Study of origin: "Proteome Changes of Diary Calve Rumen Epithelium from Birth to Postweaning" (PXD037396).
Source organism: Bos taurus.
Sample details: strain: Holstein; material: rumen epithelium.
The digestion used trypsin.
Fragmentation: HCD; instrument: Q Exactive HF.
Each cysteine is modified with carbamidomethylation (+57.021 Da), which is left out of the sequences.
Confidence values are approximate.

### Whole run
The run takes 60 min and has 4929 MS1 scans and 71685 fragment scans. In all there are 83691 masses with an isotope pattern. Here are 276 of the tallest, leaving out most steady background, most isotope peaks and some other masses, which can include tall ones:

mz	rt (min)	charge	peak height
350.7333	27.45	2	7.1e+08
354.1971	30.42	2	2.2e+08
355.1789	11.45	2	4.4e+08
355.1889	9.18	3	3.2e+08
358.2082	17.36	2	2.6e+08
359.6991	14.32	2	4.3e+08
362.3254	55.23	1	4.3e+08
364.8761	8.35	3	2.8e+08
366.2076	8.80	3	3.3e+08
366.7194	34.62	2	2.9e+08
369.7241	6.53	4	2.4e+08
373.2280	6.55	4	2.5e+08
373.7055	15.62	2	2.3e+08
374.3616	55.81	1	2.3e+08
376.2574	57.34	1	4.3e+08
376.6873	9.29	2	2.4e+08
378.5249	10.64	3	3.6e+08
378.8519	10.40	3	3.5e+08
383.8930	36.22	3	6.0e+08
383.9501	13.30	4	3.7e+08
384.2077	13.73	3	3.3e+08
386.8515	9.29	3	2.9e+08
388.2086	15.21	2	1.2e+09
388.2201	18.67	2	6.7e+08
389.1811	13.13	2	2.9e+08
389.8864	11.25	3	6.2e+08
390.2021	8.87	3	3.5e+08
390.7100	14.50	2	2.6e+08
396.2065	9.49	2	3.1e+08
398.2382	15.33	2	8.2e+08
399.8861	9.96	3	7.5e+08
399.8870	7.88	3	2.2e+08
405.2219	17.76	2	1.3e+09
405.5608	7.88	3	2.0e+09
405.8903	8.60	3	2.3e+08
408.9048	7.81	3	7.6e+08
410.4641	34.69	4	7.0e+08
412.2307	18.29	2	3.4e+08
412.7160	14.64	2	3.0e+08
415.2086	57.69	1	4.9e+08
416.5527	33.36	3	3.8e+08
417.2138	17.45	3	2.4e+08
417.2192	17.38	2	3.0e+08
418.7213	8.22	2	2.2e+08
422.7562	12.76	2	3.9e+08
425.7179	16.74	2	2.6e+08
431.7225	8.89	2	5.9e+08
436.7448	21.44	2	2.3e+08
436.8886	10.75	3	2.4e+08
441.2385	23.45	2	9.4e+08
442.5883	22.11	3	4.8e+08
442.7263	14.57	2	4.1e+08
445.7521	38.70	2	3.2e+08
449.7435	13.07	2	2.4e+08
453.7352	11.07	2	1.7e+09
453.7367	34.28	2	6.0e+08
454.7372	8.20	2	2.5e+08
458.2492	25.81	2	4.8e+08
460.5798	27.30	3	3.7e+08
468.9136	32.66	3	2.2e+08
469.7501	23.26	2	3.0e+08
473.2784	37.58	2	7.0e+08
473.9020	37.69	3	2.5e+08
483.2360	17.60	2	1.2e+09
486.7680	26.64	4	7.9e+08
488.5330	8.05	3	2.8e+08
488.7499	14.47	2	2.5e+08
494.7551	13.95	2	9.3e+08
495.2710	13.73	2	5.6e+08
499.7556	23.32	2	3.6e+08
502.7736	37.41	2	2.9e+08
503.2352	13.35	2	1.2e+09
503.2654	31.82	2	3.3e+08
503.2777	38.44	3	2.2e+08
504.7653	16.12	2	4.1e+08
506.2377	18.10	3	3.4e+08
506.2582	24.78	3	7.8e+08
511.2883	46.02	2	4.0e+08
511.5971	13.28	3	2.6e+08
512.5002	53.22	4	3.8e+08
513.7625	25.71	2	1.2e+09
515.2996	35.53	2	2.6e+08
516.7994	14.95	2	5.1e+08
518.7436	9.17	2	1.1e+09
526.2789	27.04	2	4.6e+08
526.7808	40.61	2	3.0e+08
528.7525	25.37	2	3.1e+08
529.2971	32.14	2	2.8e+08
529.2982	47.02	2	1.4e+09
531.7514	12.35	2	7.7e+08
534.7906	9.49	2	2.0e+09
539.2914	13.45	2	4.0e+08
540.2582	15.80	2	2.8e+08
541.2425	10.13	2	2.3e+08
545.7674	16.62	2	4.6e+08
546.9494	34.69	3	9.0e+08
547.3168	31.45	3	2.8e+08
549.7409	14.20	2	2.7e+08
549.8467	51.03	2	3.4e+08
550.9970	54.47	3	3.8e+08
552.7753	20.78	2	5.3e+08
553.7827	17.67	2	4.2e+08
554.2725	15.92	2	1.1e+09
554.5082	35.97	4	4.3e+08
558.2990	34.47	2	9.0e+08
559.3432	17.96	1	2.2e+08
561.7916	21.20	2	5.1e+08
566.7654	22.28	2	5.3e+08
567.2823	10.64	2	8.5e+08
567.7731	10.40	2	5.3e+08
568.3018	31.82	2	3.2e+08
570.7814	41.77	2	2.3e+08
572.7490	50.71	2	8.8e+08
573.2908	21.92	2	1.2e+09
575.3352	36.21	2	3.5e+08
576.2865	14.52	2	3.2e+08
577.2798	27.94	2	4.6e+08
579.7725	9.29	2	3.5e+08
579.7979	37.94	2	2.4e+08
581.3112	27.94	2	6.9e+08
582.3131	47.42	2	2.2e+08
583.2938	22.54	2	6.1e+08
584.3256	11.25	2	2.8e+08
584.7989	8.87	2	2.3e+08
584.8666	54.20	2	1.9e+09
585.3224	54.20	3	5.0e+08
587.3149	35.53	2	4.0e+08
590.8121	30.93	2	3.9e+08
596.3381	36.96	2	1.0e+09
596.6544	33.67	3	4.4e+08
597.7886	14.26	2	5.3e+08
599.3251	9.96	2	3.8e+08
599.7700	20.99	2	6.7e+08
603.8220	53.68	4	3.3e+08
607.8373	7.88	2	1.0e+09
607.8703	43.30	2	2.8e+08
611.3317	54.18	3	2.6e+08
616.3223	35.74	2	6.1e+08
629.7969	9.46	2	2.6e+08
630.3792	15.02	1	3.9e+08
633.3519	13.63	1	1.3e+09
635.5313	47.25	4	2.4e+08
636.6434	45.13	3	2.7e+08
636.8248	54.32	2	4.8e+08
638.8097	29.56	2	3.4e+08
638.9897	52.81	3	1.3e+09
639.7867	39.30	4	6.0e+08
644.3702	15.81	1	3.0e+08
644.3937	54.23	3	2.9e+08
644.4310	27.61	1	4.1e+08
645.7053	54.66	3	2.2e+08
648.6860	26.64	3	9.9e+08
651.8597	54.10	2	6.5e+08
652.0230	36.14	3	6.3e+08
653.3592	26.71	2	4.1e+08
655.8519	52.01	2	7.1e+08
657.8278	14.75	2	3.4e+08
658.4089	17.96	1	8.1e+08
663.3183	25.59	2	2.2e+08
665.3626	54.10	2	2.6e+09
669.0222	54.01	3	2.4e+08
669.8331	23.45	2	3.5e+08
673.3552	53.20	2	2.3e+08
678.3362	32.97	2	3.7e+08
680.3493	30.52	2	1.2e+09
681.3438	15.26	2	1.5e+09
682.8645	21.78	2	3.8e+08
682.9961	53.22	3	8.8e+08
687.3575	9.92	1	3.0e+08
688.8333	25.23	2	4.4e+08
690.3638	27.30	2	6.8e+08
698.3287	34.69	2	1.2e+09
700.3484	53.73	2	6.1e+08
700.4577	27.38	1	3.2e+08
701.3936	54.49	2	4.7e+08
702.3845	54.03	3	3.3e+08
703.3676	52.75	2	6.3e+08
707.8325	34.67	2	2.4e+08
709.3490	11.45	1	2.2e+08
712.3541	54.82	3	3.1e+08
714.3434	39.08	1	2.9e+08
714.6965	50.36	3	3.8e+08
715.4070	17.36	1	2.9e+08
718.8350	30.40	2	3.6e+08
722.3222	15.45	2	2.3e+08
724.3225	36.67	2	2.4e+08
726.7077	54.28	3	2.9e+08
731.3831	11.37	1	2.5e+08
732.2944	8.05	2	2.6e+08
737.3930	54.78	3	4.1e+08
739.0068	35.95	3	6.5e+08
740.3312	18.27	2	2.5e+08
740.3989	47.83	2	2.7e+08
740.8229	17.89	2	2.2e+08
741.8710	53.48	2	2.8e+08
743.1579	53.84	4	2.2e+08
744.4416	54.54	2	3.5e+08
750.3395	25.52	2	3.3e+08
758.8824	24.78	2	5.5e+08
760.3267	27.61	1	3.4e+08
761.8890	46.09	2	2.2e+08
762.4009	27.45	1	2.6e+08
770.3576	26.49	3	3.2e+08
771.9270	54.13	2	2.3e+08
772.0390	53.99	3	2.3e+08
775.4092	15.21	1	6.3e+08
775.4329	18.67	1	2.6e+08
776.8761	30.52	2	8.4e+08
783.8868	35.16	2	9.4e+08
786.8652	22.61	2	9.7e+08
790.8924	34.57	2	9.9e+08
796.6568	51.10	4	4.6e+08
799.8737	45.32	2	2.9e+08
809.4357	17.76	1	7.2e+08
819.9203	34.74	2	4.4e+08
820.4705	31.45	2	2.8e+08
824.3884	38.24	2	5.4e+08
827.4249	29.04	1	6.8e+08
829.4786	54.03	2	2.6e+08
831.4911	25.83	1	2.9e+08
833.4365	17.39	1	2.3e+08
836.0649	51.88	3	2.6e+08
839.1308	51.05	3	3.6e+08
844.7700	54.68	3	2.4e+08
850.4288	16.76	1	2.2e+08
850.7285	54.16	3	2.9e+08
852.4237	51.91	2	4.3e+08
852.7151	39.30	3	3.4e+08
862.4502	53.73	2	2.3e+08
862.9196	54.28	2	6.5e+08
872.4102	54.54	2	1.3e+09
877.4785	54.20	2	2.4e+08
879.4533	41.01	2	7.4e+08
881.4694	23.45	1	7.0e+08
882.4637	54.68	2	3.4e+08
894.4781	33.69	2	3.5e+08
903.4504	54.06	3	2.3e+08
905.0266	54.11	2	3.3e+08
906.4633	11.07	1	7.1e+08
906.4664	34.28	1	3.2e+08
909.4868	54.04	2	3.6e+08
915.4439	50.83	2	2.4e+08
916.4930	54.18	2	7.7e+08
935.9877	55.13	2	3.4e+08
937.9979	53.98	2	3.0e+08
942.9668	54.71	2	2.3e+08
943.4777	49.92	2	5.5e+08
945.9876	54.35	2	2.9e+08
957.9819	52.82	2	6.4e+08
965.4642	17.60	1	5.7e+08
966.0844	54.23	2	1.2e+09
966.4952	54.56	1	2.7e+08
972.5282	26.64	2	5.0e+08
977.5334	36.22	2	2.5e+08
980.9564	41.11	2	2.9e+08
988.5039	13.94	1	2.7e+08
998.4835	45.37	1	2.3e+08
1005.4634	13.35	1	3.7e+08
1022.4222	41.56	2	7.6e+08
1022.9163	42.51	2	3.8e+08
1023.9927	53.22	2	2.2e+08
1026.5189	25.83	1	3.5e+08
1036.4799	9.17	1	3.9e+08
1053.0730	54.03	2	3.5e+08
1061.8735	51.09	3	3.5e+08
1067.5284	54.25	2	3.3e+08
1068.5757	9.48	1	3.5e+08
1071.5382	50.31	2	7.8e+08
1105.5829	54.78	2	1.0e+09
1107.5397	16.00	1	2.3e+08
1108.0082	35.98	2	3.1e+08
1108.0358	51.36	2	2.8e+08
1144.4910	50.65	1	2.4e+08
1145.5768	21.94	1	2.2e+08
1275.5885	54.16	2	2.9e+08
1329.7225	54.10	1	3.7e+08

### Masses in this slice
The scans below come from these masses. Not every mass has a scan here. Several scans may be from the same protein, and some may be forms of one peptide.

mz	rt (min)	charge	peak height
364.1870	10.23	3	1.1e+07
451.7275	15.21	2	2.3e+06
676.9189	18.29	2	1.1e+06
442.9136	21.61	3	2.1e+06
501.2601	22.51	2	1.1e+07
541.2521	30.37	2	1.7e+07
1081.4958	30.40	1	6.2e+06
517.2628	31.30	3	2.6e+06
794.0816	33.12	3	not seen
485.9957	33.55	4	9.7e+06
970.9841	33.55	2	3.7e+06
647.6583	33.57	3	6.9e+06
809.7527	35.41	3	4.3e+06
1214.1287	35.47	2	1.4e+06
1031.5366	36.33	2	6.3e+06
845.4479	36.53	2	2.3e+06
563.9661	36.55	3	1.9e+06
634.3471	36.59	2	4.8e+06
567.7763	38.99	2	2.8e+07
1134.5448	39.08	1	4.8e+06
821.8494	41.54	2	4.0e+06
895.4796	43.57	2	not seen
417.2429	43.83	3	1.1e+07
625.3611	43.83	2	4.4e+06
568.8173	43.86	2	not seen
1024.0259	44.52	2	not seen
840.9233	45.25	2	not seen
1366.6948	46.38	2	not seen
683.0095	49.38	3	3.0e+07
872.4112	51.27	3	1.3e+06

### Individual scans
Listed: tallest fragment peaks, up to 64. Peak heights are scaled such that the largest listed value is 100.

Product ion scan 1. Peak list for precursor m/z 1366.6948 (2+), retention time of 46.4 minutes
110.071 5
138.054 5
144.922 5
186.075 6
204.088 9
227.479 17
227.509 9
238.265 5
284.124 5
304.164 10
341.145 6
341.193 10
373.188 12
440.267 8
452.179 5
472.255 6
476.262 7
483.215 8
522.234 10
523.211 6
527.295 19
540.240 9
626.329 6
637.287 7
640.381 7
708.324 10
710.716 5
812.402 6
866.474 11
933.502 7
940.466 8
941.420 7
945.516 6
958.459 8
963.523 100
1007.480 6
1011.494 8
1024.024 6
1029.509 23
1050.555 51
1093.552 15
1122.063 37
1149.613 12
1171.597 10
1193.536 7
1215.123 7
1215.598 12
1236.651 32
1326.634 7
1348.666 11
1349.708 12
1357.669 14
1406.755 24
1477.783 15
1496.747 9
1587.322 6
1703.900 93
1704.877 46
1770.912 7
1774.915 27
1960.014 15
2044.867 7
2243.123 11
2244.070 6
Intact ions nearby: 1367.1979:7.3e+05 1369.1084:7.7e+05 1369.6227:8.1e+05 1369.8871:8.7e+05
Match: FGVSVGPEGQAPEAGLSVSPPELSVGHK (very strong)
Protein: AHNAK nucleoprotein (AHNAK, A0A3Q1NE82)
Interpreted peaks:
| m/z | ion |
|---|---|
| 341.193 | y3 |
| 440.267 | y4 |
| 527.295 | y5 |
| 640.381 | y6 |
| 866.474 | y8 |
| 963.523 | y9 |
| 1050.555 | y10 |
| 1149.613 | y11 |
| 1236.651 | y12 |
| 1406.755 | y14 |
| 1477.783 | y15 |
| 1703.900 | y17 |
| 1774.915 | y18 |
| 1960.014 | y20 |
| 1093.552 | y22++ |
| 2243.123 | y23 |
| 1122.063 | y23++ |
| 1171.597 | y24++ |
| 1215.123 | y25++ |
| 304.164 | b3 |
| 958.459 | b10 |
| 1029.509 | b11 |
| 1326.634 | b14 |
| 1496.747 | b16 |
| 945.516 | y9-H2O |
| 373.188 | b4-H2O |
| 472.255 | b5-H2O |
| 626.329 | b7-H2O |
| 812.402 | b9-H2O |
| 940.466 | b10-H2O |
| 941.420 | b10-NH3 |
| 1011.494 | b11-H2O |
| 1357.669 | p-H2O++ |
| 284.124 | int GPE |
| 341.145 | int GPEG |
| 483.215 | int PEGQA |
| 110.071 | imm. H |

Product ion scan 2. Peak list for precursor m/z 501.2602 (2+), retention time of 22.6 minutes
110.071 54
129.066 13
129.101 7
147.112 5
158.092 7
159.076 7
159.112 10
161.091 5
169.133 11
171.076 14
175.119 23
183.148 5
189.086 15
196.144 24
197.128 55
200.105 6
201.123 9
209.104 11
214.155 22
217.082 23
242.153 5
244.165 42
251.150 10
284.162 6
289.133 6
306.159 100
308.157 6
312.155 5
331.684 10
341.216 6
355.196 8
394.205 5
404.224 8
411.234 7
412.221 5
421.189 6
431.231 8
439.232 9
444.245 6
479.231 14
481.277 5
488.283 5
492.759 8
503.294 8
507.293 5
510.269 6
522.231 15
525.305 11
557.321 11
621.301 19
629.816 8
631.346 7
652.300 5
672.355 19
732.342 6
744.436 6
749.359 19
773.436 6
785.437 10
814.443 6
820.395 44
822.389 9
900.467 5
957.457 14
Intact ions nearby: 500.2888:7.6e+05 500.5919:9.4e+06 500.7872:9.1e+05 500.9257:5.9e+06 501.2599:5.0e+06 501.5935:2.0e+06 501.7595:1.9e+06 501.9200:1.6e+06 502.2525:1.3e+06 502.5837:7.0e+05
Match: TDIDIAEPK (very strong)
Protein: AHNAK nucleoprotein (AHNAK, A0A3Q1NE82)
Interpreted peaks:
| m/z | ion |
|---|---|
| 147.112 | y1 |
| 244.165 | y2 |
| 444.245 | y4 |
| 672.355 | y6 |
| 785.437 | y7 |
| 900.467 | y8 |
| 217.082 | b2 |
| 129.101 | y1-H2O |
| 355.196 | y3-H2O |
| 312.155 | b3-H2O |
| 189.086 | a2 |

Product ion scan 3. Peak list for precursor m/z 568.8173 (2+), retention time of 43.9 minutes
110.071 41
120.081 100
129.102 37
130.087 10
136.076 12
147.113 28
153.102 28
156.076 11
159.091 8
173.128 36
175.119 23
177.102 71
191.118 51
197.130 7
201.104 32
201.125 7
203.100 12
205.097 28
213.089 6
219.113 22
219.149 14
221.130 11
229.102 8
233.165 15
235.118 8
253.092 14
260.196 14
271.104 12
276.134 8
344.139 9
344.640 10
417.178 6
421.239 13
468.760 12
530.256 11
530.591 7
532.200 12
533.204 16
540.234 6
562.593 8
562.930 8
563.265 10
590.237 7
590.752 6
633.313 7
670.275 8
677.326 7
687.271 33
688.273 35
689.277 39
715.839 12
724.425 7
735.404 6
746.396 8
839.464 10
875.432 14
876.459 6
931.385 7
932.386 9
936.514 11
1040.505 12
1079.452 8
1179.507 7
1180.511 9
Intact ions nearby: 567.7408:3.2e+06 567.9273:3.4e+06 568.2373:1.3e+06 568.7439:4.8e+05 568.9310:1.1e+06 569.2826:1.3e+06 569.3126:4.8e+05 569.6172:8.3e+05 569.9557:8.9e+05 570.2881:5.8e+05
Match: SIPDVDLHLK (moderate)
Protein: AHNAK nucleoprotein (AHNAK, A0A3Q1NE82), if the peptide is right
Interpreted peaks:
| m/z | ion |
|---|---|
| 147.113 | y1 |
| 260.196 | y2 |
| 724.425 | y6 |
| 839.464 | y7 |
| 936.514 | y8 |
| 468.760 | y8++ |
| 201.125 | b2 |
| 129.102 | y1-H2O |
| 130.087 | y1-NH3 |
| 173.128 | a2 |
| 110.071 | imm. H |

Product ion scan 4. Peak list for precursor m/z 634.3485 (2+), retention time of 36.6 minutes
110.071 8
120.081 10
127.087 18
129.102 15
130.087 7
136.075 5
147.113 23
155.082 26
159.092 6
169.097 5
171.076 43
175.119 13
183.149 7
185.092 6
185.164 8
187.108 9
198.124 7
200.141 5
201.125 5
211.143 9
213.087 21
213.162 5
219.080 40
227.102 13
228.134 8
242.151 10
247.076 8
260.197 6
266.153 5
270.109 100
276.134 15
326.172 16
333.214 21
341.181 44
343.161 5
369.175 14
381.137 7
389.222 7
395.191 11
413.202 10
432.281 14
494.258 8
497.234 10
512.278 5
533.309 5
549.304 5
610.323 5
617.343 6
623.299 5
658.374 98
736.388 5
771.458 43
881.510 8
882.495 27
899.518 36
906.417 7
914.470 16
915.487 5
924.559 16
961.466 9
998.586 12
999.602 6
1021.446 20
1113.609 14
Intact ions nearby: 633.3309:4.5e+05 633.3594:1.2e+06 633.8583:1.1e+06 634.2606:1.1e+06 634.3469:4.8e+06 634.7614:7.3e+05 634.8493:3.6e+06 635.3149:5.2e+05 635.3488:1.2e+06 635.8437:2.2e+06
Match: GPDVQLPEVSVK (very strong)
Protein: AHNAK nucleoprotein (AHNAK, A0A3Q1NE82)
Interpreted peaks:
| m/z | ion |
|---|---|
| 147.113 | y1 |
| 333.214 | y3 |
| 432.281 | y4 |
| 658.374 | y6 |
| 771.458 | y7 |
| 899.518 | y8 |
| 998.586 | y9 |
| 1113.609 | y10 |
| 155.082 | b2 |
| 270.109 | b3 |
| 369.175 | b4 |
| 497.234 | b5 |
| 610.323 | b6 |
| 129.102 | y1-H2O |
| 130.087 | y1-NH3 |
| 881.510 | y8-H2O |
| 882.495 | y8-NH3 |
| 127.087 | a2 |
| 341.181 | a4 |
| 169.097 | int VS-H2O |
| 183.149 | int LP-CO |
| 185.092 | int PD-CO |
| 187.108 | int VS |
| 200.141 | int VQ-CO |
| 211.143 | int LP |
| 213.087 | int PD |
| 227.102 | int PE |
| 228.134 | int VQ |
| 242.151 | int QL |
| 326.172 | int PEV |
| 343.161 | int DVQ |
| 413.202 | int PEVS |

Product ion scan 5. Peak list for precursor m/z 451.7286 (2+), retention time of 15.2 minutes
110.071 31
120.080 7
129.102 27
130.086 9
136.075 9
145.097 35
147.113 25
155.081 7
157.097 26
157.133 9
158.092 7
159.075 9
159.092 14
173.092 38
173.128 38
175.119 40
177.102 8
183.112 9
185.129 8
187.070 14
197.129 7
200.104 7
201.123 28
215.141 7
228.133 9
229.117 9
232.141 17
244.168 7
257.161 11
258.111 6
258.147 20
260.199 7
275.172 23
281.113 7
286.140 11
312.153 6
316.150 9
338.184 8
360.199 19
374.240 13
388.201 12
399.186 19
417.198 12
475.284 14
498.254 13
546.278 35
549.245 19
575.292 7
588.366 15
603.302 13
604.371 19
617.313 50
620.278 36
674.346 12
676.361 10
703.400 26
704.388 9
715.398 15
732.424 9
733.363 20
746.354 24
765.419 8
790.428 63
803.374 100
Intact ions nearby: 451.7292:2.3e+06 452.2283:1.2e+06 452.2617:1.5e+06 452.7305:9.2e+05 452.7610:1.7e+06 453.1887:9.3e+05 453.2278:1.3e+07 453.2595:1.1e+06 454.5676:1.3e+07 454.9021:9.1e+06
Match: VGEAWQGR (strong)
Interpreted peaks:
| m/z | ion |
|---|---|
| 175.119 | y1 |
| 232.141 | y2 |
| 360.199 | y3 |
| 546.278 | y4 |
| 617.313 | y5 |
| 746.354 | y6 |
| 803.374 | y7 |
| 157.097 | b2 |
| 286.140 | b3 |
| 158.092 | y1-NH3 |
| 129.102 | a2 |
| 258.147 | a3 |
| 159.092 | imm. W |
Likely also present: ISDLTVQK [z=2] - y1 147.113, b2 201.123, y2 275.172, b3 316.150, y3 374.240, y4 475.284, y6 703.400, y7 790.428

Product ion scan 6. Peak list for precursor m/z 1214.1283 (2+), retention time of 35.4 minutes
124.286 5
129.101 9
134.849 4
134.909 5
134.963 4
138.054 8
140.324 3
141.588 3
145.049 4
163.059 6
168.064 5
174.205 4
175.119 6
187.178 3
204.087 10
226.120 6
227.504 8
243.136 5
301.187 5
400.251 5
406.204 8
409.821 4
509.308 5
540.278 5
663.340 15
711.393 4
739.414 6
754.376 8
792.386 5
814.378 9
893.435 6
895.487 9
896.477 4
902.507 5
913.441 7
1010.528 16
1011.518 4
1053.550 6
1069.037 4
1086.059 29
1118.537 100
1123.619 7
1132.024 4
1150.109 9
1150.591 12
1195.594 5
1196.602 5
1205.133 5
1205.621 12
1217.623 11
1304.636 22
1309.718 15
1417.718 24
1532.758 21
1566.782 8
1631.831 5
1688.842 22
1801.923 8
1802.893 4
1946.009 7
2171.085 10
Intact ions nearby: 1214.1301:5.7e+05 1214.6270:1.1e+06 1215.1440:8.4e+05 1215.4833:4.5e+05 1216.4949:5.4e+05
Match: GAKPQGSLGVDISVPQTEGSISGSR (very strong)
Protein: AHNAK nucleoprotein (AHNAK, A0A3Q1NE82)
Interpreted peaks:
| m/z | ion |
|---|---|
| 175.119 | y1 |
| 406.204 | y4 |
| 663.340 | y7 |
| 792.386 | y8 |
| 893.435 | y9 |
| 1118.537 | y11 |
| 1217.623 | y12 |
| 1304.636 | y13 |
| 1417.718 | y14 |
| 1532.758 | y15 |
| 1631.831 | y16 |
| 1688.842 | y17 |
| 1801.923 | y18 |
| 1946.009 | y20 |
| 2171.085 | y22 |
| 1086.059 | y22++ |
| 1150.109 | y23++ |
| 739.414 | b8 |
| 895.487 | b10 |
| 1010.528 | b11 |
| 1123.619 | b12 |
| 1309.718 | b14 |
| 1011.518 | b21++ |
| 1205.133 | p-H2O++ |
| 1205.621 | p-NH3++ |
| 226.120 | int PQ |
| 540.278 | int PQGSLG |

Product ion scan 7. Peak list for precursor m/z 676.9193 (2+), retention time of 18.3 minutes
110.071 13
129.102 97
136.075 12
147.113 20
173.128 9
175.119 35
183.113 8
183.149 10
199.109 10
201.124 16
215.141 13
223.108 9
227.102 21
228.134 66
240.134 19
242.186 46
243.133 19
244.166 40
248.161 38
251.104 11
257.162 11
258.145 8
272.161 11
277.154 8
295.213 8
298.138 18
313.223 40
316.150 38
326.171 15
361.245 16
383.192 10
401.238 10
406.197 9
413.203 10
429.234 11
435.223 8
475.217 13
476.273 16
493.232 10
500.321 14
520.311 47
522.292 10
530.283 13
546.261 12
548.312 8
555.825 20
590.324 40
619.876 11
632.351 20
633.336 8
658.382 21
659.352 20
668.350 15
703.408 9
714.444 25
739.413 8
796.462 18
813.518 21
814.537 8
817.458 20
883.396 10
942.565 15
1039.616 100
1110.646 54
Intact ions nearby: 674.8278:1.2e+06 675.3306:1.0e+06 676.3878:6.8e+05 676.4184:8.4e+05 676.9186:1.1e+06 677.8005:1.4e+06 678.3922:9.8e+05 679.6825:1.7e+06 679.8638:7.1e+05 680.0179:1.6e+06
Match: IKAPEVTIQKPK as its M+1 isotope (very strong)
Protein: AHNAK nucleoprotein (AHNAK, A0A3Q1NE82)
Interpreted peaks:
| m/z | ion |
|---|---|
| 147.113 | y1 |
| 244.166 | y2 |
| 500.321 | y4 |
| 714.444 | y6 |
| 813.518 | y7 |
| 942.565 | y8 |
| 1039.616 | y9 |
| 520.311 | y9++ |
| 1110.646 | y10 |
| 555.825 | y10++ |
| 619.876 | y11++ |
| 242.186 | b2 |
| 313.223 | b3 |
| 129.102 | y1-H2O |
| 295.213 | b3-H2O |
| 522.292 | b5-NH3 |
| 298.138 | int APE |
| 326.171 | int PEV |

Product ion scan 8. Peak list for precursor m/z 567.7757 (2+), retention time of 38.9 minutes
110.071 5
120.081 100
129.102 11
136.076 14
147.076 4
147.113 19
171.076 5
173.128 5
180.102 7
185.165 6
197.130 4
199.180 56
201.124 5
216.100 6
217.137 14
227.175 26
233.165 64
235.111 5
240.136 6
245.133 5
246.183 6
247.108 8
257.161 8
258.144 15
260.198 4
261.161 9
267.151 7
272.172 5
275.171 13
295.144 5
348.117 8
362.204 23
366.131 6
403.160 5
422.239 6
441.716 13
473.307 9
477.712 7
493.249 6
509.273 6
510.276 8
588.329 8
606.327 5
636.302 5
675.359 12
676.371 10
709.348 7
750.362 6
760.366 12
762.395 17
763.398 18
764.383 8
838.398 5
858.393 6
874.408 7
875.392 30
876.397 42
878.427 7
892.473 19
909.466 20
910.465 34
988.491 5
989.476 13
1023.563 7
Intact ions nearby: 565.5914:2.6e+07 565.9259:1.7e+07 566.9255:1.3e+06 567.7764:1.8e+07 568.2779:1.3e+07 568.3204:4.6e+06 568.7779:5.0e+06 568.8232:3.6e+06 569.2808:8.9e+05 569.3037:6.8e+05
Match: FLDSYFSQK (very strong)
Protein: Desmoglein 3 (DSG3, E1BM91)
Interpreted peaks:
| m/z | ion |
|---|---|
| 147.113 | y1 |
| 275.171 | y2 |
| 362.204 | y3 |
| 509.273 | y4 |
| 261.161 | b2 |
| 129.102 | y1-H2O |
| 257.161 | y2-H2O |
| 258.144 | y2-NH3 |
| 233.165 | a2 |
| 348.117 | int DSY-H2O |
| 366.131 | int DSY |
| 120.081 | imm. F |
| 136.076 | imm. Y |

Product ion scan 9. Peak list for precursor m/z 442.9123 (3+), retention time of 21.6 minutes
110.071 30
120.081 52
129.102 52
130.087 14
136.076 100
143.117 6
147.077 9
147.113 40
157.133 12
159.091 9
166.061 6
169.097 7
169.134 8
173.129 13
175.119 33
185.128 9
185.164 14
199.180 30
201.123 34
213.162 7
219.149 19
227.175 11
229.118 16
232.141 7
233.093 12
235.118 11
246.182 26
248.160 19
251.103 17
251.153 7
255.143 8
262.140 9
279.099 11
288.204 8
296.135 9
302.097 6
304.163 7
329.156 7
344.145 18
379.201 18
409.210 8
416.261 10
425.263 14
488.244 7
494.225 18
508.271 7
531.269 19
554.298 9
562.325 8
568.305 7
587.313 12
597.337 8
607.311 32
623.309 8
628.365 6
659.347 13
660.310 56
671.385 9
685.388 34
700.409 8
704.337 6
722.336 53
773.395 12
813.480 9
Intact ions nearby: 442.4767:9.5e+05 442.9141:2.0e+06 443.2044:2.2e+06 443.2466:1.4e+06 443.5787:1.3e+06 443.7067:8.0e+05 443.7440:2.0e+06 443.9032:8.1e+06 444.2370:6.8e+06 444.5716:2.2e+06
Match: VEGDLKGPGIDVK (very strong)
Protein: AHNAK nucleoprotein (AHNAK, A0A3Q1NE82)
Interpreted peaks:
| m/z | ion |
|---|---|
| 147.113 | y1 |
| 246.182 | y2 |
| 628.365 | y6 |
| 685.388 | y7 |
| 813.480 | y8 |
| 229.118 | b2 |
| 129.102 | y1-H2O |
| 130.087 | y1-NH3 |
| 201.123 | a2 |

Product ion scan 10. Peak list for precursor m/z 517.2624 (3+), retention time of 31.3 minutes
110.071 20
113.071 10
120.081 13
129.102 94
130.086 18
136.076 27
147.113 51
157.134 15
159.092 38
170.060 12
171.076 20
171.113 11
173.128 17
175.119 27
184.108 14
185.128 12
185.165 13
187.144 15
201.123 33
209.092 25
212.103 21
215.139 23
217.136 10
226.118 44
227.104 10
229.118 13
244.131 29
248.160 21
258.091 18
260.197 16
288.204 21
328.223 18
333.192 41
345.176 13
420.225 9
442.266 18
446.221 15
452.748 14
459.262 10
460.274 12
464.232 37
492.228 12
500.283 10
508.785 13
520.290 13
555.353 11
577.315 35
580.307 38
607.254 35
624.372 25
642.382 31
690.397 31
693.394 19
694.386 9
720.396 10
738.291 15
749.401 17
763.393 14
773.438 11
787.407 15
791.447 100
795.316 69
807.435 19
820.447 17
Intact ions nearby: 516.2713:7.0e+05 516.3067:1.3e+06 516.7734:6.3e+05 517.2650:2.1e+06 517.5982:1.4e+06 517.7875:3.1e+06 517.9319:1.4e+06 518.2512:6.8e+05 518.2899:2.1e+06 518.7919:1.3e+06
Match: KLAEISLGMDDETK (very strong)
Protein: Desmoglein 3 (DSG3, E1BM91)
Interpreted peaks:
| m/z | ion |
|---|---|
| 147.113 | y1 |
| 248.160 | y2 |
| 492.228 | y4 |
| 607.254 | y5 |
| 738.291 | y6 |
| 795.316 | y7 |
| 442.266 | b4 |
| 555.353 | b5 |
| 642.382 | b6 |
| 129.102 | y1-H2O |
| 130.086 | y1-NH3 |
| 624.372 | b6-H2O |
Likely also present: DKTIIMWK [z=2] - b2 244.131, y2 333.192, b3 345.176, y3 464.232, y4 577.315, y5 690.397, y6 791.447

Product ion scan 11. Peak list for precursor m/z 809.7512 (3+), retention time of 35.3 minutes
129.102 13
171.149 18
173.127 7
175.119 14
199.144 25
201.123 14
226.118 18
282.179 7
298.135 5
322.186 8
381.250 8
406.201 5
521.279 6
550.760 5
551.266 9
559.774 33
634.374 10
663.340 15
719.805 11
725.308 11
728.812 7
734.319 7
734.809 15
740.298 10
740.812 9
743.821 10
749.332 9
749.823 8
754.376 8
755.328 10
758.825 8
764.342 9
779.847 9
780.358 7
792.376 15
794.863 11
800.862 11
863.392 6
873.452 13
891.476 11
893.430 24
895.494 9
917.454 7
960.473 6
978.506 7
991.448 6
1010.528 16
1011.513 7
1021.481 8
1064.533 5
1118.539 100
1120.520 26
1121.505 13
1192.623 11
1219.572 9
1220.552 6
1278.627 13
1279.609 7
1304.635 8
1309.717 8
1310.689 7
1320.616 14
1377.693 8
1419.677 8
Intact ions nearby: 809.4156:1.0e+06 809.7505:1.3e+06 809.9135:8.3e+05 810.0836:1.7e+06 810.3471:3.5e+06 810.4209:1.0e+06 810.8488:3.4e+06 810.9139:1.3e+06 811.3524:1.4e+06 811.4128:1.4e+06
The same neutral mass as scan 6, at another charge and at about the same time. Recurring here: scan 6's b21++, y1, y4, y7, y8, y9, y11 and y13.
Match: GAKPQGSLGVDISVPQTEGSISGSR (strong)
Protein: AHNAK nucleoprotein (AHNAK, A0A3Q1NE82)
Interpreted peaks:
| m/z | ion |
|---|---|
| 175.119 | y1 |
| 406.201 | y4 |
| 663.340 | y7 |
| 792.376 | y8 |
| 893.430 | y9 |
| 1021.481 | y10 |
| 1118.539 | y11 |
| 559.774 | y11++ |
| 1304.635 | y13 |
| 895.494 | b10 |
| 1010.528 | b11 |
| 1309.717 | b14 |
| 1011.513 | b21++ |
| 550.760 | y11-H2O++ |
| 551.266 | y11-NH3++ |
| 521.279 | b6-H2O |
| 1192.623 | b13-H2O |
Likely also present: VVVTVEQTEEDLEK [z=2] - b2 199.144, y7 863.392, y8 991.448, y10 1219.572, y11 1320.616, y12 1419.677

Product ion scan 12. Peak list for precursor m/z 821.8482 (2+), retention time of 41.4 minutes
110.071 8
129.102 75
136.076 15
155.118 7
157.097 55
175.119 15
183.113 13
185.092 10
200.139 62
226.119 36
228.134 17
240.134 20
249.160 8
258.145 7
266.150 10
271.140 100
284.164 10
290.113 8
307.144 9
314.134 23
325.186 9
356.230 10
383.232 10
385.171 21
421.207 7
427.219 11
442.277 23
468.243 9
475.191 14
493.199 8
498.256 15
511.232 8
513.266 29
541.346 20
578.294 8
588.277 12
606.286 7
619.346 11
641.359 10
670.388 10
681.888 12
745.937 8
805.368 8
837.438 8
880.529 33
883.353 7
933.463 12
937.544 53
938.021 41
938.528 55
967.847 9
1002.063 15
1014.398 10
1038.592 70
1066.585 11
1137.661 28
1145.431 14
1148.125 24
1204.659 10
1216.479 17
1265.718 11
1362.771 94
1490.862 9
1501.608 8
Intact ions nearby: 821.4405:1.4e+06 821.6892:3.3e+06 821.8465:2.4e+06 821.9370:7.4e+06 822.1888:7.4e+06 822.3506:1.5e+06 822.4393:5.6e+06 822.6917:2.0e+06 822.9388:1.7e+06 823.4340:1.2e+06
Match: not identified
Several fragments fit a peptide of similar m/z: GVNIGGAGSYIYEKPSAEKPQVTGPIEVPVAR [z=4] - b2 157.097, y1 175.119, b3 271.140, y4 442.277, y5 541.346, y6 670.388, y8 880.529, y9 937.544, y10 1038.592, y11 1137.661, y12 1265.718, y13 1362.771, y14 1490.862

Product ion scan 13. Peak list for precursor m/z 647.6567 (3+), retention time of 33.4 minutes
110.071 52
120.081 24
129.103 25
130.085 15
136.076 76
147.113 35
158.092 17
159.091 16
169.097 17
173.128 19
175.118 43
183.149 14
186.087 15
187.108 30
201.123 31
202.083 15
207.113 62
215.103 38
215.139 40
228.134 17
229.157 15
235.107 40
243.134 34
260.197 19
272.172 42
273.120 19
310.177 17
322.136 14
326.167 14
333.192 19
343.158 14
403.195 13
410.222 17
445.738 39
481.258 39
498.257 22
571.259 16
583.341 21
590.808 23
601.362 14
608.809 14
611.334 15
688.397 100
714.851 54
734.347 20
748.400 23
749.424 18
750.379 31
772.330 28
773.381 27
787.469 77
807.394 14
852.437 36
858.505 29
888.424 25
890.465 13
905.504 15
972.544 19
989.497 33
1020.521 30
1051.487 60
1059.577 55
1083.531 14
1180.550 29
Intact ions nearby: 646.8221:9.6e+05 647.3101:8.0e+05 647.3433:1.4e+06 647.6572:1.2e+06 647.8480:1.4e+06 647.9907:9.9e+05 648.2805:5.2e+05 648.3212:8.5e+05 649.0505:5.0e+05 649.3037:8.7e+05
Match: VDINAPDAGVHGPDWHLK (very strong)
Protein: AHNAK nucleoprotein (AHNAK, A0A3Q1NE82)
Interpreted peaks:
| m/z | ion |
|---|---|
| 147.113 | y1 |
| 260.197 | y2 |
| 583.341 | y4 |
| 852.437 | y7 |
| 989.497 | y8 |
| 608.809 | y11++ |
| 714.851 | y13++ |
| 750.379 | y14++ |
| 807.394 | y15++ |
| 215.103 | b2 |
| 129.103 | y1-H2O |
| 130.085 | y1-NH3 |
| 310.177 | b3-H2O |
| 187.108 | a2 |
| 228.134 | int AGV |
| 110.071 | imm. H |
| 159.091 | imm. W |

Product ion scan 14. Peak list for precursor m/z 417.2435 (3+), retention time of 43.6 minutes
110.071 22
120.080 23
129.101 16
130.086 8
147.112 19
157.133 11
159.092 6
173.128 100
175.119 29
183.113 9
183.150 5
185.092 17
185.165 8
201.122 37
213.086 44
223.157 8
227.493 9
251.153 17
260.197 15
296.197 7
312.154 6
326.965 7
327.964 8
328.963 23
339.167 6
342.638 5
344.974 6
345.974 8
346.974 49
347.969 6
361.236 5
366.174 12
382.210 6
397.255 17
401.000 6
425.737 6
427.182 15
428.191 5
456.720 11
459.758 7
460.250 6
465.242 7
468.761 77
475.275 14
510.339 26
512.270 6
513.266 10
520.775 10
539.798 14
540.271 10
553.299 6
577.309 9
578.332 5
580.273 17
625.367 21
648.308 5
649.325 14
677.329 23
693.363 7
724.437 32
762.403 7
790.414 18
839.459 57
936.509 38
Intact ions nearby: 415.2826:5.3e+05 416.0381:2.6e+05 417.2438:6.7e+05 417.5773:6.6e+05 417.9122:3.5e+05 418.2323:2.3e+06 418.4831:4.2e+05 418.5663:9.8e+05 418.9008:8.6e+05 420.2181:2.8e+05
Match: ISIPDVDLHLK (very strong)
Protein: AHNAK nucleoprotein (AHNAK, A0A3Q1NE82)
Interpreted peaks:
| m/z | ion |
|---|---|
| 147.112 | y1 |
| 260.197 | y2 |
| 397.255 | y3 |
| 510.339 | y4 |
| 724.437 | y6 |
| 839.459 | y7 |
| 936.509 | y8 |
| 468.761 | y8++ |
| 201.122 | b2 |
| 129.101 | y1-H2O |
| 130.086 | y1-NH3 |
| 459.758 | y8-H2O++ |
| 460.250 | y8-NH3++ |
| 183.113 | b2-H2O |
| 296.197 | b3-H2O |
| 173.128 | a2 |
| 185.092 | int PD-CO |
| 213.086 | int PD |
| 312.154 | int PDV |
| 366.174 | int DLH |
| 427.182 | int PDVD |
| 465.242 | int VDLH |
| 677.329 | int PDVDLH |
| 110.071 | imm. H |

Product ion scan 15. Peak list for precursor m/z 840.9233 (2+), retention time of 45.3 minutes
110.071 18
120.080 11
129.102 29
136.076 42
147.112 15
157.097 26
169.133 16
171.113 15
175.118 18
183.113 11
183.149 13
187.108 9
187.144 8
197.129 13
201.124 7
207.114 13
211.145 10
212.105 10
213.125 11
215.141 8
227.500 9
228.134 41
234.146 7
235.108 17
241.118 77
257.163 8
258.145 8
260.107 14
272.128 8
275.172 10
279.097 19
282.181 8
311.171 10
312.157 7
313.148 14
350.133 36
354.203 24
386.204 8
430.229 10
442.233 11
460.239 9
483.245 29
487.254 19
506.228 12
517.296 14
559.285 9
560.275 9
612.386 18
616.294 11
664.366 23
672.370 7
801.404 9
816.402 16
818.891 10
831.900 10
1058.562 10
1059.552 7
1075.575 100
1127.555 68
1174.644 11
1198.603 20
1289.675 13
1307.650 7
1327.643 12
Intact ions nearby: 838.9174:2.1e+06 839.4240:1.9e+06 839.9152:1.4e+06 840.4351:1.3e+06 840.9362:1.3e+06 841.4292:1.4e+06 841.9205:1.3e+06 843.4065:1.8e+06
Match: [Delta:H(2)C(2)]-VDIEAPDVSLEGPEGK (strong)
Protein: AHNAK nucleoprotein (AHNAK, A0A3Q1NE82)
Interpreted peaks:
| m/z | ion |
|---|---|
| 147.112 | y1 |
| 430.229 | y4 |
| 487.254 | y5 |
| 616.294 | y6 |
| 816.402 | y8 |
| 1127.555 | y11 |
| 1198.603 | y12 |
| 1327.643 | y13 |
| 241.118 | b2 |
| 354.203 | b3 |
| 483.245 | b4 |
| 129.102 | y1-H2O |
| 187.108 | y2-NH3 |
| 213.125 | a2 |
| 312.157 | int PDV |

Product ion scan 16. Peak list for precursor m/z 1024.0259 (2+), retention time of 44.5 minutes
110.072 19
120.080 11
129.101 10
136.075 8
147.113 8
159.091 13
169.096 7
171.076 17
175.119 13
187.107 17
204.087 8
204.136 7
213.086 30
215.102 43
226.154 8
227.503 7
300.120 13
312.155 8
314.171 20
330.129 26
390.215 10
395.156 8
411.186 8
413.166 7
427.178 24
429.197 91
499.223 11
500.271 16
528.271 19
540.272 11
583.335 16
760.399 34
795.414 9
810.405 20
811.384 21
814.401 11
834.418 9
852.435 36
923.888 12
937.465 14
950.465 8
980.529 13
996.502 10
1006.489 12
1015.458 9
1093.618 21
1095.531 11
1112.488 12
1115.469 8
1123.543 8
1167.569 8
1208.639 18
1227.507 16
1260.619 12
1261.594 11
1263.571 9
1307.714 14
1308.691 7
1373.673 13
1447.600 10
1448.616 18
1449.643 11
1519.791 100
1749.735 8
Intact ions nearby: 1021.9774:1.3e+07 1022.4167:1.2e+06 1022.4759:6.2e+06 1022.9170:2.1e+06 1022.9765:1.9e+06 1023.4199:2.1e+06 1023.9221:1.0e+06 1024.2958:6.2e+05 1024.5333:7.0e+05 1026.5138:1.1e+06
Match: VDVDVPDVDIKGPDWHLK (very strong)
Protein: AHNAK nucleoprotein (AHNAK, A0A3Q1NE82)
Interpreted peaks:
| m/z | ion |
|---|---|
| 147.113 | y1 |
| 583.335 | y4 |
| 795.414 | y6 |
| 852.435 | y7 |
| 980.529 | y8 |
| 1093.618 | y9 |
| 1208.639 | y10 |
| 1307.714 | y11 |
| 1519.791 | y13 |
| 760.399 | y13++ |
| 215.102 | b2 |
| 314.171 | b3 |
| 429.197 | b4 |
| 528.271 | b5 |
| 129.101 | y1-H2O |
| 834.418 | y7-H2O |
| 411.186 | b4-H2O |
| 187.107 | a2 |
| 500.271 | a5 |
| 213.086 | int PD |
| 312.155 | int DVP |
| 330.129 | int DVD |
| 110.072 | imm. H |
| 159.091 | imm. W |

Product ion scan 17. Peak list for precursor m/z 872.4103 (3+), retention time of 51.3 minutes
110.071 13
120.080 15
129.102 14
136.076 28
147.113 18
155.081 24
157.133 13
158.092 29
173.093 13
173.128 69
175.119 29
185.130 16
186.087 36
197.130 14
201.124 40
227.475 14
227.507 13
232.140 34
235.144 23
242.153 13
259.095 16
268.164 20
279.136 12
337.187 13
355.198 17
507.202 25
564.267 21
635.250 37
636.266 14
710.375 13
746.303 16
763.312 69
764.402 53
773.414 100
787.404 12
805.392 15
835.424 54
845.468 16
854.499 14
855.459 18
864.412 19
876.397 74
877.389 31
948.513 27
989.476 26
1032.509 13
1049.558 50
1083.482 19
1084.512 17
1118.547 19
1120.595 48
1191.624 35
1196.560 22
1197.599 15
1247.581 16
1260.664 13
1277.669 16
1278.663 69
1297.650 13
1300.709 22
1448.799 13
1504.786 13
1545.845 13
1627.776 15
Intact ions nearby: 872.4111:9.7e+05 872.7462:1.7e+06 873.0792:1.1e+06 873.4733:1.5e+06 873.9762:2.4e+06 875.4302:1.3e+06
Match: NASNPLAHYDITAEEILQQCDGR (very strong)
Protein: Cystathionine beta-synthase (CBS, A0A3Q1LSY7)
Interpreted peaks:
| m/z | ion |
|---|---|
| 175.119 | y1 |
| 232.140 | y2 |
| 507.202 | y4 |
| 635.250 | y5 |
| 763.312 | y6 |
| 876.397 | y7 |
| 989.476 | y8 |
| 1247.581 | y10 |
| 186.087 | b2 |
| 805.392 | b8 |
| 1083.482 | b10 |
| 1196.560 | b11 |
| 158.092 | a2 |
| 110.071 | imm. H |
| 136.076 | imm. Y |

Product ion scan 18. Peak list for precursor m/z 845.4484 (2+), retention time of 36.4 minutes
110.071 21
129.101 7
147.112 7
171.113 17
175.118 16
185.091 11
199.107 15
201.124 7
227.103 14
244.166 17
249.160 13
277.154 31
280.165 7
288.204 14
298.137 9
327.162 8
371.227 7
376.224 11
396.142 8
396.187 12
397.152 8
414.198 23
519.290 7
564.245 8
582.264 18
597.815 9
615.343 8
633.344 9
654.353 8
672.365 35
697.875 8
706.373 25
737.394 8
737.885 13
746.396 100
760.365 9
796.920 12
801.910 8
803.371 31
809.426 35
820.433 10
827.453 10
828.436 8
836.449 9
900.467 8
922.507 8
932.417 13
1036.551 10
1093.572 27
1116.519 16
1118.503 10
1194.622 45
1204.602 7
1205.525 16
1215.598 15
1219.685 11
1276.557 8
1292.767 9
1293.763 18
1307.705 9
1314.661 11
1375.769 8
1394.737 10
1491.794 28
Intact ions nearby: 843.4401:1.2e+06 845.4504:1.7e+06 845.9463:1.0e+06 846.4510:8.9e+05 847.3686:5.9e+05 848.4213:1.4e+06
Match: PTPSITGNLHGPTELR (very strong)
Protein: Desmoglein 3 (DSG3, E1BM91)
Interpreted peaks:
| m/z | ion |
|---|---|
| 175.118 | y1 |
| 288.204 | y2 |
| 615.343 | y5 |
| 672.365 | y6 |
| 809.426 | y7 |
| 922.507 | y8 |
| 1036.551 | y9 |
| 1093.572 | y10 |
| 1194.622 | y11 |
| 597.815 | y11++ |
| 1307.705 | y12 |
| 1394.737 | y13 |
| 697.875 | y13++ |
| 1491.794 | y14 |
| 746.396 | y14++ |
| 796.920 | y15++ |
| 199.107 | b2 |
| 654.353 | b7 |
| 737.394 | y14-H2O++ |
| 737.885 | y14-NH3++ |
| 171.113 | a2 |
| 836.449 | p-H2O++ |
| 185.091 | int PS |
| 201.124 | int SI |
| 110.071 | imm. H |

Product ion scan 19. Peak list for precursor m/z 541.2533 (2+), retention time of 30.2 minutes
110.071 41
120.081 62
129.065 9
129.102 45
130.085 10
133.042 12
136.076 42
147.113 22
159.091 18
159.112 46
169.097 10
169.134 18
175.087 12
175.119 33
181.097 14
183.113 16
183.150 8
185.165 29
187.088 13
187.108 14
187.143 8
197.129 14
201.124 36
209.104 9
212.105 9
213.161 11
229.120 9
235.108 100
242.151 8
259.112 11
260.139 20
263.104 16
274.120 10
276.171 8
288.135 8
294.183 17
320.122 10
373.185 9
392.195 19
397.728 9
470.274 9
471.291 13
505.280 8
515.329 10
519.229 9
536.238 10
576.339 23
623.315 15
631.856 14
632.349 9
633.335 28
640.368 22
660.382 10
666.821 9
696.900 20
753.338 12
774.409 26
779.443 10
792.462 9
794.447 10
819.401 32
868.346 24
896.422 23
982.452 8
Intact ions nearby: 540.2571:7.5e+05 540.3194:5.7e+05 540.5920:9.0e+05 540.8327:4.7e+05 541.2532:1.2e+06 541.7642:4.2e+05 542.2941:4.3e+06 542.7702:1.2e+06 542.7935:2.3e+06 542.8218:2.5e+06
Match: DFGEGAINMK (very strong)
Protein: Desmoglein 3 (DSG3, E1BM91)
Interpreted peaks:
| m/z | ion |
|---|---|
| 147.113 | y1 |
| 392.195 | y3 |
| 505.280 | y4 |
| 633.335 | y6 |
| 819.401 | y8 |
| 263.104 | b2 |
| 320.122 | b3 |
| 129.102 | y1-H2O |
| 130.085 | y1-NH3 |
| 373.185 | y7-NH3++ |
| 235.108 | a2 |
| 242.151 | int GAI |
| 120.081 | imm. F |

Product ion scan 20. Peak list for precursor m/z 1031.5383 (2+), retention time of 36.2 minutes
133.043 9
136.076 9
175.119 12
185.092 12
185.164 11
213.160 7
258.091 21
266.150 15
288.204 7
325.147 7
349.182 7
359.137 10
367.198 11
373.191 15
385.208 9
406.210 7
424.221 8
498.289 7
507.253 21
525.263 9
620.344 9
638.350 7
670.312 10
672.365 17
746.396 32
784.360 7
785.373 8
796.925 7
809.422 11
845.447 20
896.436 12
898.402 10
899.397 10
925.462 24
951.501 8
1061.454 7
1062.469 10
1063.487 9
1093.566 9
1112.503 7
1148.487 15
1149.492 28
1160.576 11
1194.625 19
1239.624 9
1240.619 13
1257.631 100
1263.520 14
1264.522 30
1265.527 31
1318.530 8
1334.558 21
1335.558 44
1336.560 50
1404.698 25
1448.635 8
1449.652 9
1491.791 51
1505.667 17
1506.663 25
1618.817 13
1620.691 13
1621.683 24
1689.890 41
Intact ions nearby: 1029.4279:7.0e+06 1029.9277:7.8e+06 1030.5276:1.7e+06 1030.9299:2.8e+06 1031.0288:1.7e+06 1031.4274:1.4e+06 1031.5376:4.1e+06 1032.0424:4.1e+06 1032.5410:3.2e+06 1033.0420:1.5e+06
Against scan 18, this peptide measures about 372.18 Da heavier. Recurring here: that scan's y2, y6, y7, y10, y11, y14, y14++ and y15++.
Match: VICPTPSITGNLHGPTELR (very strong)
Protein: Desmoglein 3 (DSG3, E1BM91)
Interpreted peaks:
| m/z | ion |
|---|---|
| 175.119 | y1 |
| 288.204 | y2 |
| 672.365 | y6 |
| 809.422 | y7 |
| 1093.566 | y10 |
| 1194.625 | y11 |
| 1491.791 | y14 |
| 746.396 | y14++ |
| 796.925 | y15++ |
| 1689.890 | y16 |
| 845.447 | y16++ |
| 925.462 | y17++ |
| 213.160 | b2 |
| 373.191 | b3 |
| 951.501 | b9-H2O |
| 185.164 | a2 |
| 359.137 | int CPT |
| 133.043 | imm. C(cam) |

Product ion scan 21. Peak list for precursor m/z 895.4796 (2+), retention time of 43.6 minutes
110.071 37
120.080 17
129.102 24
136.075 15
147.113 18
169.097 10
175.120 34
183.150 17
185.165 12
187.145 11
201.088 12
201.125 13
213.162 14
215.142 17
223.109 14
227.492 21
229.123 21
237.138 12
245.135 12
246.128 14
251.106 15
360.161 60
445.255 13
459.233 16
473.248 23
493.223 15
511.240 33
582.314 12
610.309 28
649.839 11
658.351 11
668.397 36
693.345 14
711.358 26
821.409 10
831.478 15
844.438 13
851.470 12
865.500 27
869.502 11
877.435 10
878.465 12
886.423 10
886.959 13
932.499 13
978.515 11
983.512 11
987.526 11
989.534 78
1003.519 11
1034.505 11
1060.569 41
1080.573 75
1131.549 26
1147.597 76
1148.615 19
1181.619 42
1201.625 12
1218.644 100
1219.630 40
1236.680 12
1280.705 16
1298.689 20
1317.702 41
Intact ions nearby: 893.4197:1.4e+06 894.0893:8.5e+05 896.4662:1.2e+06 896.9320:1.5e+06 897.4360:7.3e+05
Match: LDMLVASAGTGGTITGVAR (very strong)
Protein: Cystathionine beta-synthase (CBS, A0A3Q1LSY7)
Interpreted peaks:
| m/z | ion |
|---|---|
| 175.120 | y1 |
| 831.478 | y9 |
| 932.499 | y10 |
| 989.534 | y11 |
| 1060.569 | y12 |
| 1147.597 | y13 |
| 1218.644 | y14 |
| 1317.702 | y15 |
| 229.123 | b2 |
| 360.161 | b3 |
| 473.248 | b4 |
| 1201.625 | y14-NH3 |
| 201.125 | a2 |
| 886.959 | p-NH3++ |

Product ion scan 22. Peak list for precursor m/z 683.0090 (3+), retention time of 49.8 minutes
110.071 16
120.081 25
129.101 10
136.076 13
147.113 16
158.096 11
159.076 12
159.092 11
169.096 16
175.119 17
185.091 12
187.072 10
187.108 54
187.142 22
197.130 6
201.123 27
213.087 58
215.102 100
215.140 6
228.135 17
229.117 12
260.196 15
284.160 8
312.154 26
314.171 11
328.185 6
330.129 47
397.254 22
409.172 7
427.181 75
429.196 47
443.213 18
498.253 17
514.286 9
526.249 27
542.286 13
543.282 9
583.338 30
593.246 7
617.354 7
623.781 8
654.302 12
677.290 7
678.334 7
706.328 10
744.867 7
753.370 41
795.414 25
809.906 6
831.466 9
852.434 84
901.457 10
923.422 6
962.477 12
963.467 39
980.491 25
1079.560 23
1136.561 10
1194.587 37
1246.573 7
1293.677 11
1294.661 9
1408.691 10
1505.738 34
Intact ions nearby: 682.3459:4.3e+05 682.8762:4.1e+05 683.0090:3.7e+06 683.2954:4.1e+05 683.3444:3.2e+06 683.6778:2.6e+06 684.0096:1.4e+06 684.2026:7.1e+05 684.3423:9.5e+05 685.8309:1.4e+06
Match: VDVDIPDVDVQGPDWHLK (moderate); alternatively VDIDVPDVDVQGPDWHLK (very weak)
The fragments do not clearly separate these candidates.
Protein: AHNAK nucleoprotein (AHNAK, A0A3Q1NE82), if the peptide is right
Interpreted peaks, assuming the first:
| m/z | ion |
|---|---|
| 147.113 | y1 |
| 260.196 | y2 |
| 397.254 | y3 |
| 583.338 | y4 |
| 795.414 | y6 |
| 852.434 | y7 |
| 980.491 | y8 |
| 1079.560 | y9 |
| 1194.587 | y10 |
| 1408.691 | y12 |
| 1505.738 | y13 |
| 753.370 | y13++ |
| 809.906 | y14++ |
| 215.102 | b2 |
| 314.171 | b3 |
| 429.196 | b4 |
| 542.286 | b5 |
| 129.101 | y1-H2O |
| 962.477 | y8-H2O |
| 963.467 | y8-NH3 |
| 744.867 | y13-NH3++ |
| 187.108 | a2 |
| 514.286 | a5 |
| 185.091 | int PD-CO |
| 201.123 | int DI-CO |
| 213.087 | int PD |
| 228.135 | int VQ |
| 229.117 | int DI |
| 312.154 | int PDV |
| 328.185 | int VDI |
| 330.129 | int DVD |
| 427.181 | int PDVD |
| 443.213 | int DVDI |
| 526.249 | int PDVDV |
| 110.071 | imm. H |
| 159.092 | imm. W |

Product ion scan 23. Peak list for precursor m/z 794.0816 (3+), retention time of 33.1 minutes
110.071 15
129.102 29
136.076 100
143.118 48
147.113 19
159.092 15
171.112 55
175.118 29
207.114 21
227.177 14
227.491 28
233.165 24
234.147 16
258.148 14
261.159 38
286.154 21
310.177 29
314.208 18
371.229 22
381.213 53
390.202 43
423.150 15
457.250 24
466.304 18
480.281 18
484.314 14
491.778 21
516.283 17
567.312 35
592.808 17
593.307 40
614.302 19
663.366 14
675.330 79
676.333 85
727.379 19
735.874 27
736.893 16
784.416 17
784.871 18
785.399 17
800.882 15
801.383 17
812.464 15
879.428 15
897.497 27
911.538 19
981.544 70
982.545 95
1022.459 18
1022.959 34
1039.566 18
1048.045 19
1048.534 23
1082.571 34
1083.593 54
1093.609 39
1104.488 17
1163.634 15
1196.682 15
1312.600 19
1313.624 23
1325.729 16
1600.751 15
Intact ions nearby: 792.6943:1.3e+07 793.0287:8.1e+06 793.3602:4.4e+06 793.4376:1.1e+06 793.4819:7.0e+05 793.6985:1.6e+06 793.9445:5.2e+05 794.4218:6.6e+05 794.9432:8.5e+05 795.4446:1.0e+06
Match: VWNSSLQTNKEPVGILTSNHR (strong)
Protein: Carnitine O-acetyltransferase (CRAT, Q08DN5)
Interpreted peaks:
| m/z | ion |
|---|---|
| 175.118 | y1 |
| 614.302 | y5 |
| 727.379 | y6 |
| 1093.609 | y10 |
| 1048.045 | y19++ |
| 286.154 | b2 |
| 110.071 | imm. H |
| 159.092 | imm. W |

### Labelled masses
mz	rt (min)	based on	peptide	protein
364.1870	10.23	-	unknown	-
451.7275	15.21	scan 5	VGEAWQGR	-
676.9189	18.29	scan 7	IKAPEVTIQKPK as its M+1 isotope	AHNAK
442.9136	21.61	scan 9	VEGDLKGPGIDVK	AHNAK
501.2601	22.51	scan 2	TDIDIAEPK	AHNAK
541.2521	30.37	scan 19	DFGEGAINMK	DSG3
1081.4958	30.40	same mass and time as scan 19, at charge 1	DFGEGAINMK	DSG3
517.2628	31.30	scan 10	KLAEISLGMDDETK	DSG3
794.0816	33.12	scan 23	VWNSSLQTNKEPVGILTSNHR	CRAT
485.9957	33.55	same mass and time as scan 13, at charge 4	VDINAPDAGVHGPDWHLK	AHNAK
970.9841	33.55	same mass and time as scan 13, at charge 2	VDINAPDAGVHGPDWHLK	AHNAK
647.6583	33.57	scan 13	VDINAPDAGVHGPDWHLK	AHNAK
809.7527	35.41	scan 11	GAKPQGSLGVDISVPQTEGSISGSR	AHNAK
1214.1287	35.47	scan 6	GAKPQGSLGVDISVPQTEGSISGSR	AHNAK
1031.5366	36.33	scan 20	VICPTPSITGNLHGPTELR	DSG3
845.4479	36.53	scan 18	PTPSITGNLHGPTELR	DSG3
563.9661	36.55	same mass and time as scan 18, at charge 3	PTPSITGNLHGPTELR	DSG3
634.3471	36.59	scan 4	GPDVQLPEVSVK	AHNAK
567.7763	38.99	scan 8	FLDSYFSQK	DSG3
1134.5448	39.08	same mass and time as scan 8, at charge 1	FLDSYFSQK	DSG3
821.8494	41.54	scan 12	unknown	-
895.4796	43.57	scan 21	LDMLVASAGTGGTITGVAR	CBS
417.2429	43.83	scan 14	ISIPDVDLHLK	AHNAK
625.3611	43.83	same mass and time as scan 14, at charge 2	ISIPDVDLHLK	AHNAK
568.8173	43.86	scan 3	SIPDVDLHLK (uncertain)	AHNAK, if the peptide is right
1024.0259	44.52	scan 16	VDVDVPDVDIKGPDWHLK	AHNAK
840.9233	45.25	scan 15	[Delta:H(2)C(2)]-VDIEAPDVSLEGPEGK	AHNAK
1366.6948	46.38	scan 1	FGVSVGPEGQAPEAGLSVSPPELSVGHK	AHNAK
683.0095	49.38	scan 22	VDVDIPDVDVQGPDWHLK (uncertain)	AHNAK, if the peptide is right
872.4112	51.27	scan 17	NASNPLAHYDITAEEILQQCDGR	CBS

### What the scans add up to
- Scans 1, 2, 4, 6, 7, 9, 11, 13, 14, 15 and 16: 10 peptides of AHNAK nucleoprotein (AHNAK, A0A3Q1NE82). These scans cover residues 312-339, 390-414, 490-501, 684-695, 820-830, 906-914, 1164-1179, 1750-1767, 1862-1874 and 1952-1969 of its 5640 residues. Scans 3 and 22 may belong here too.
- Scans 8, 10, 18, 19 and 20: 5 peptides of Desmoglein 3 (DSG3, E1BM91). These scans cover residues 765-783, 842-855 and 954-972 of its 988 residues.
- Scans 17 and 21: 2 peptides of Cystathionine beta-synthase (CBS, A0A3Q1LSY7). These scans cover residues 252-293 of its 596 residues.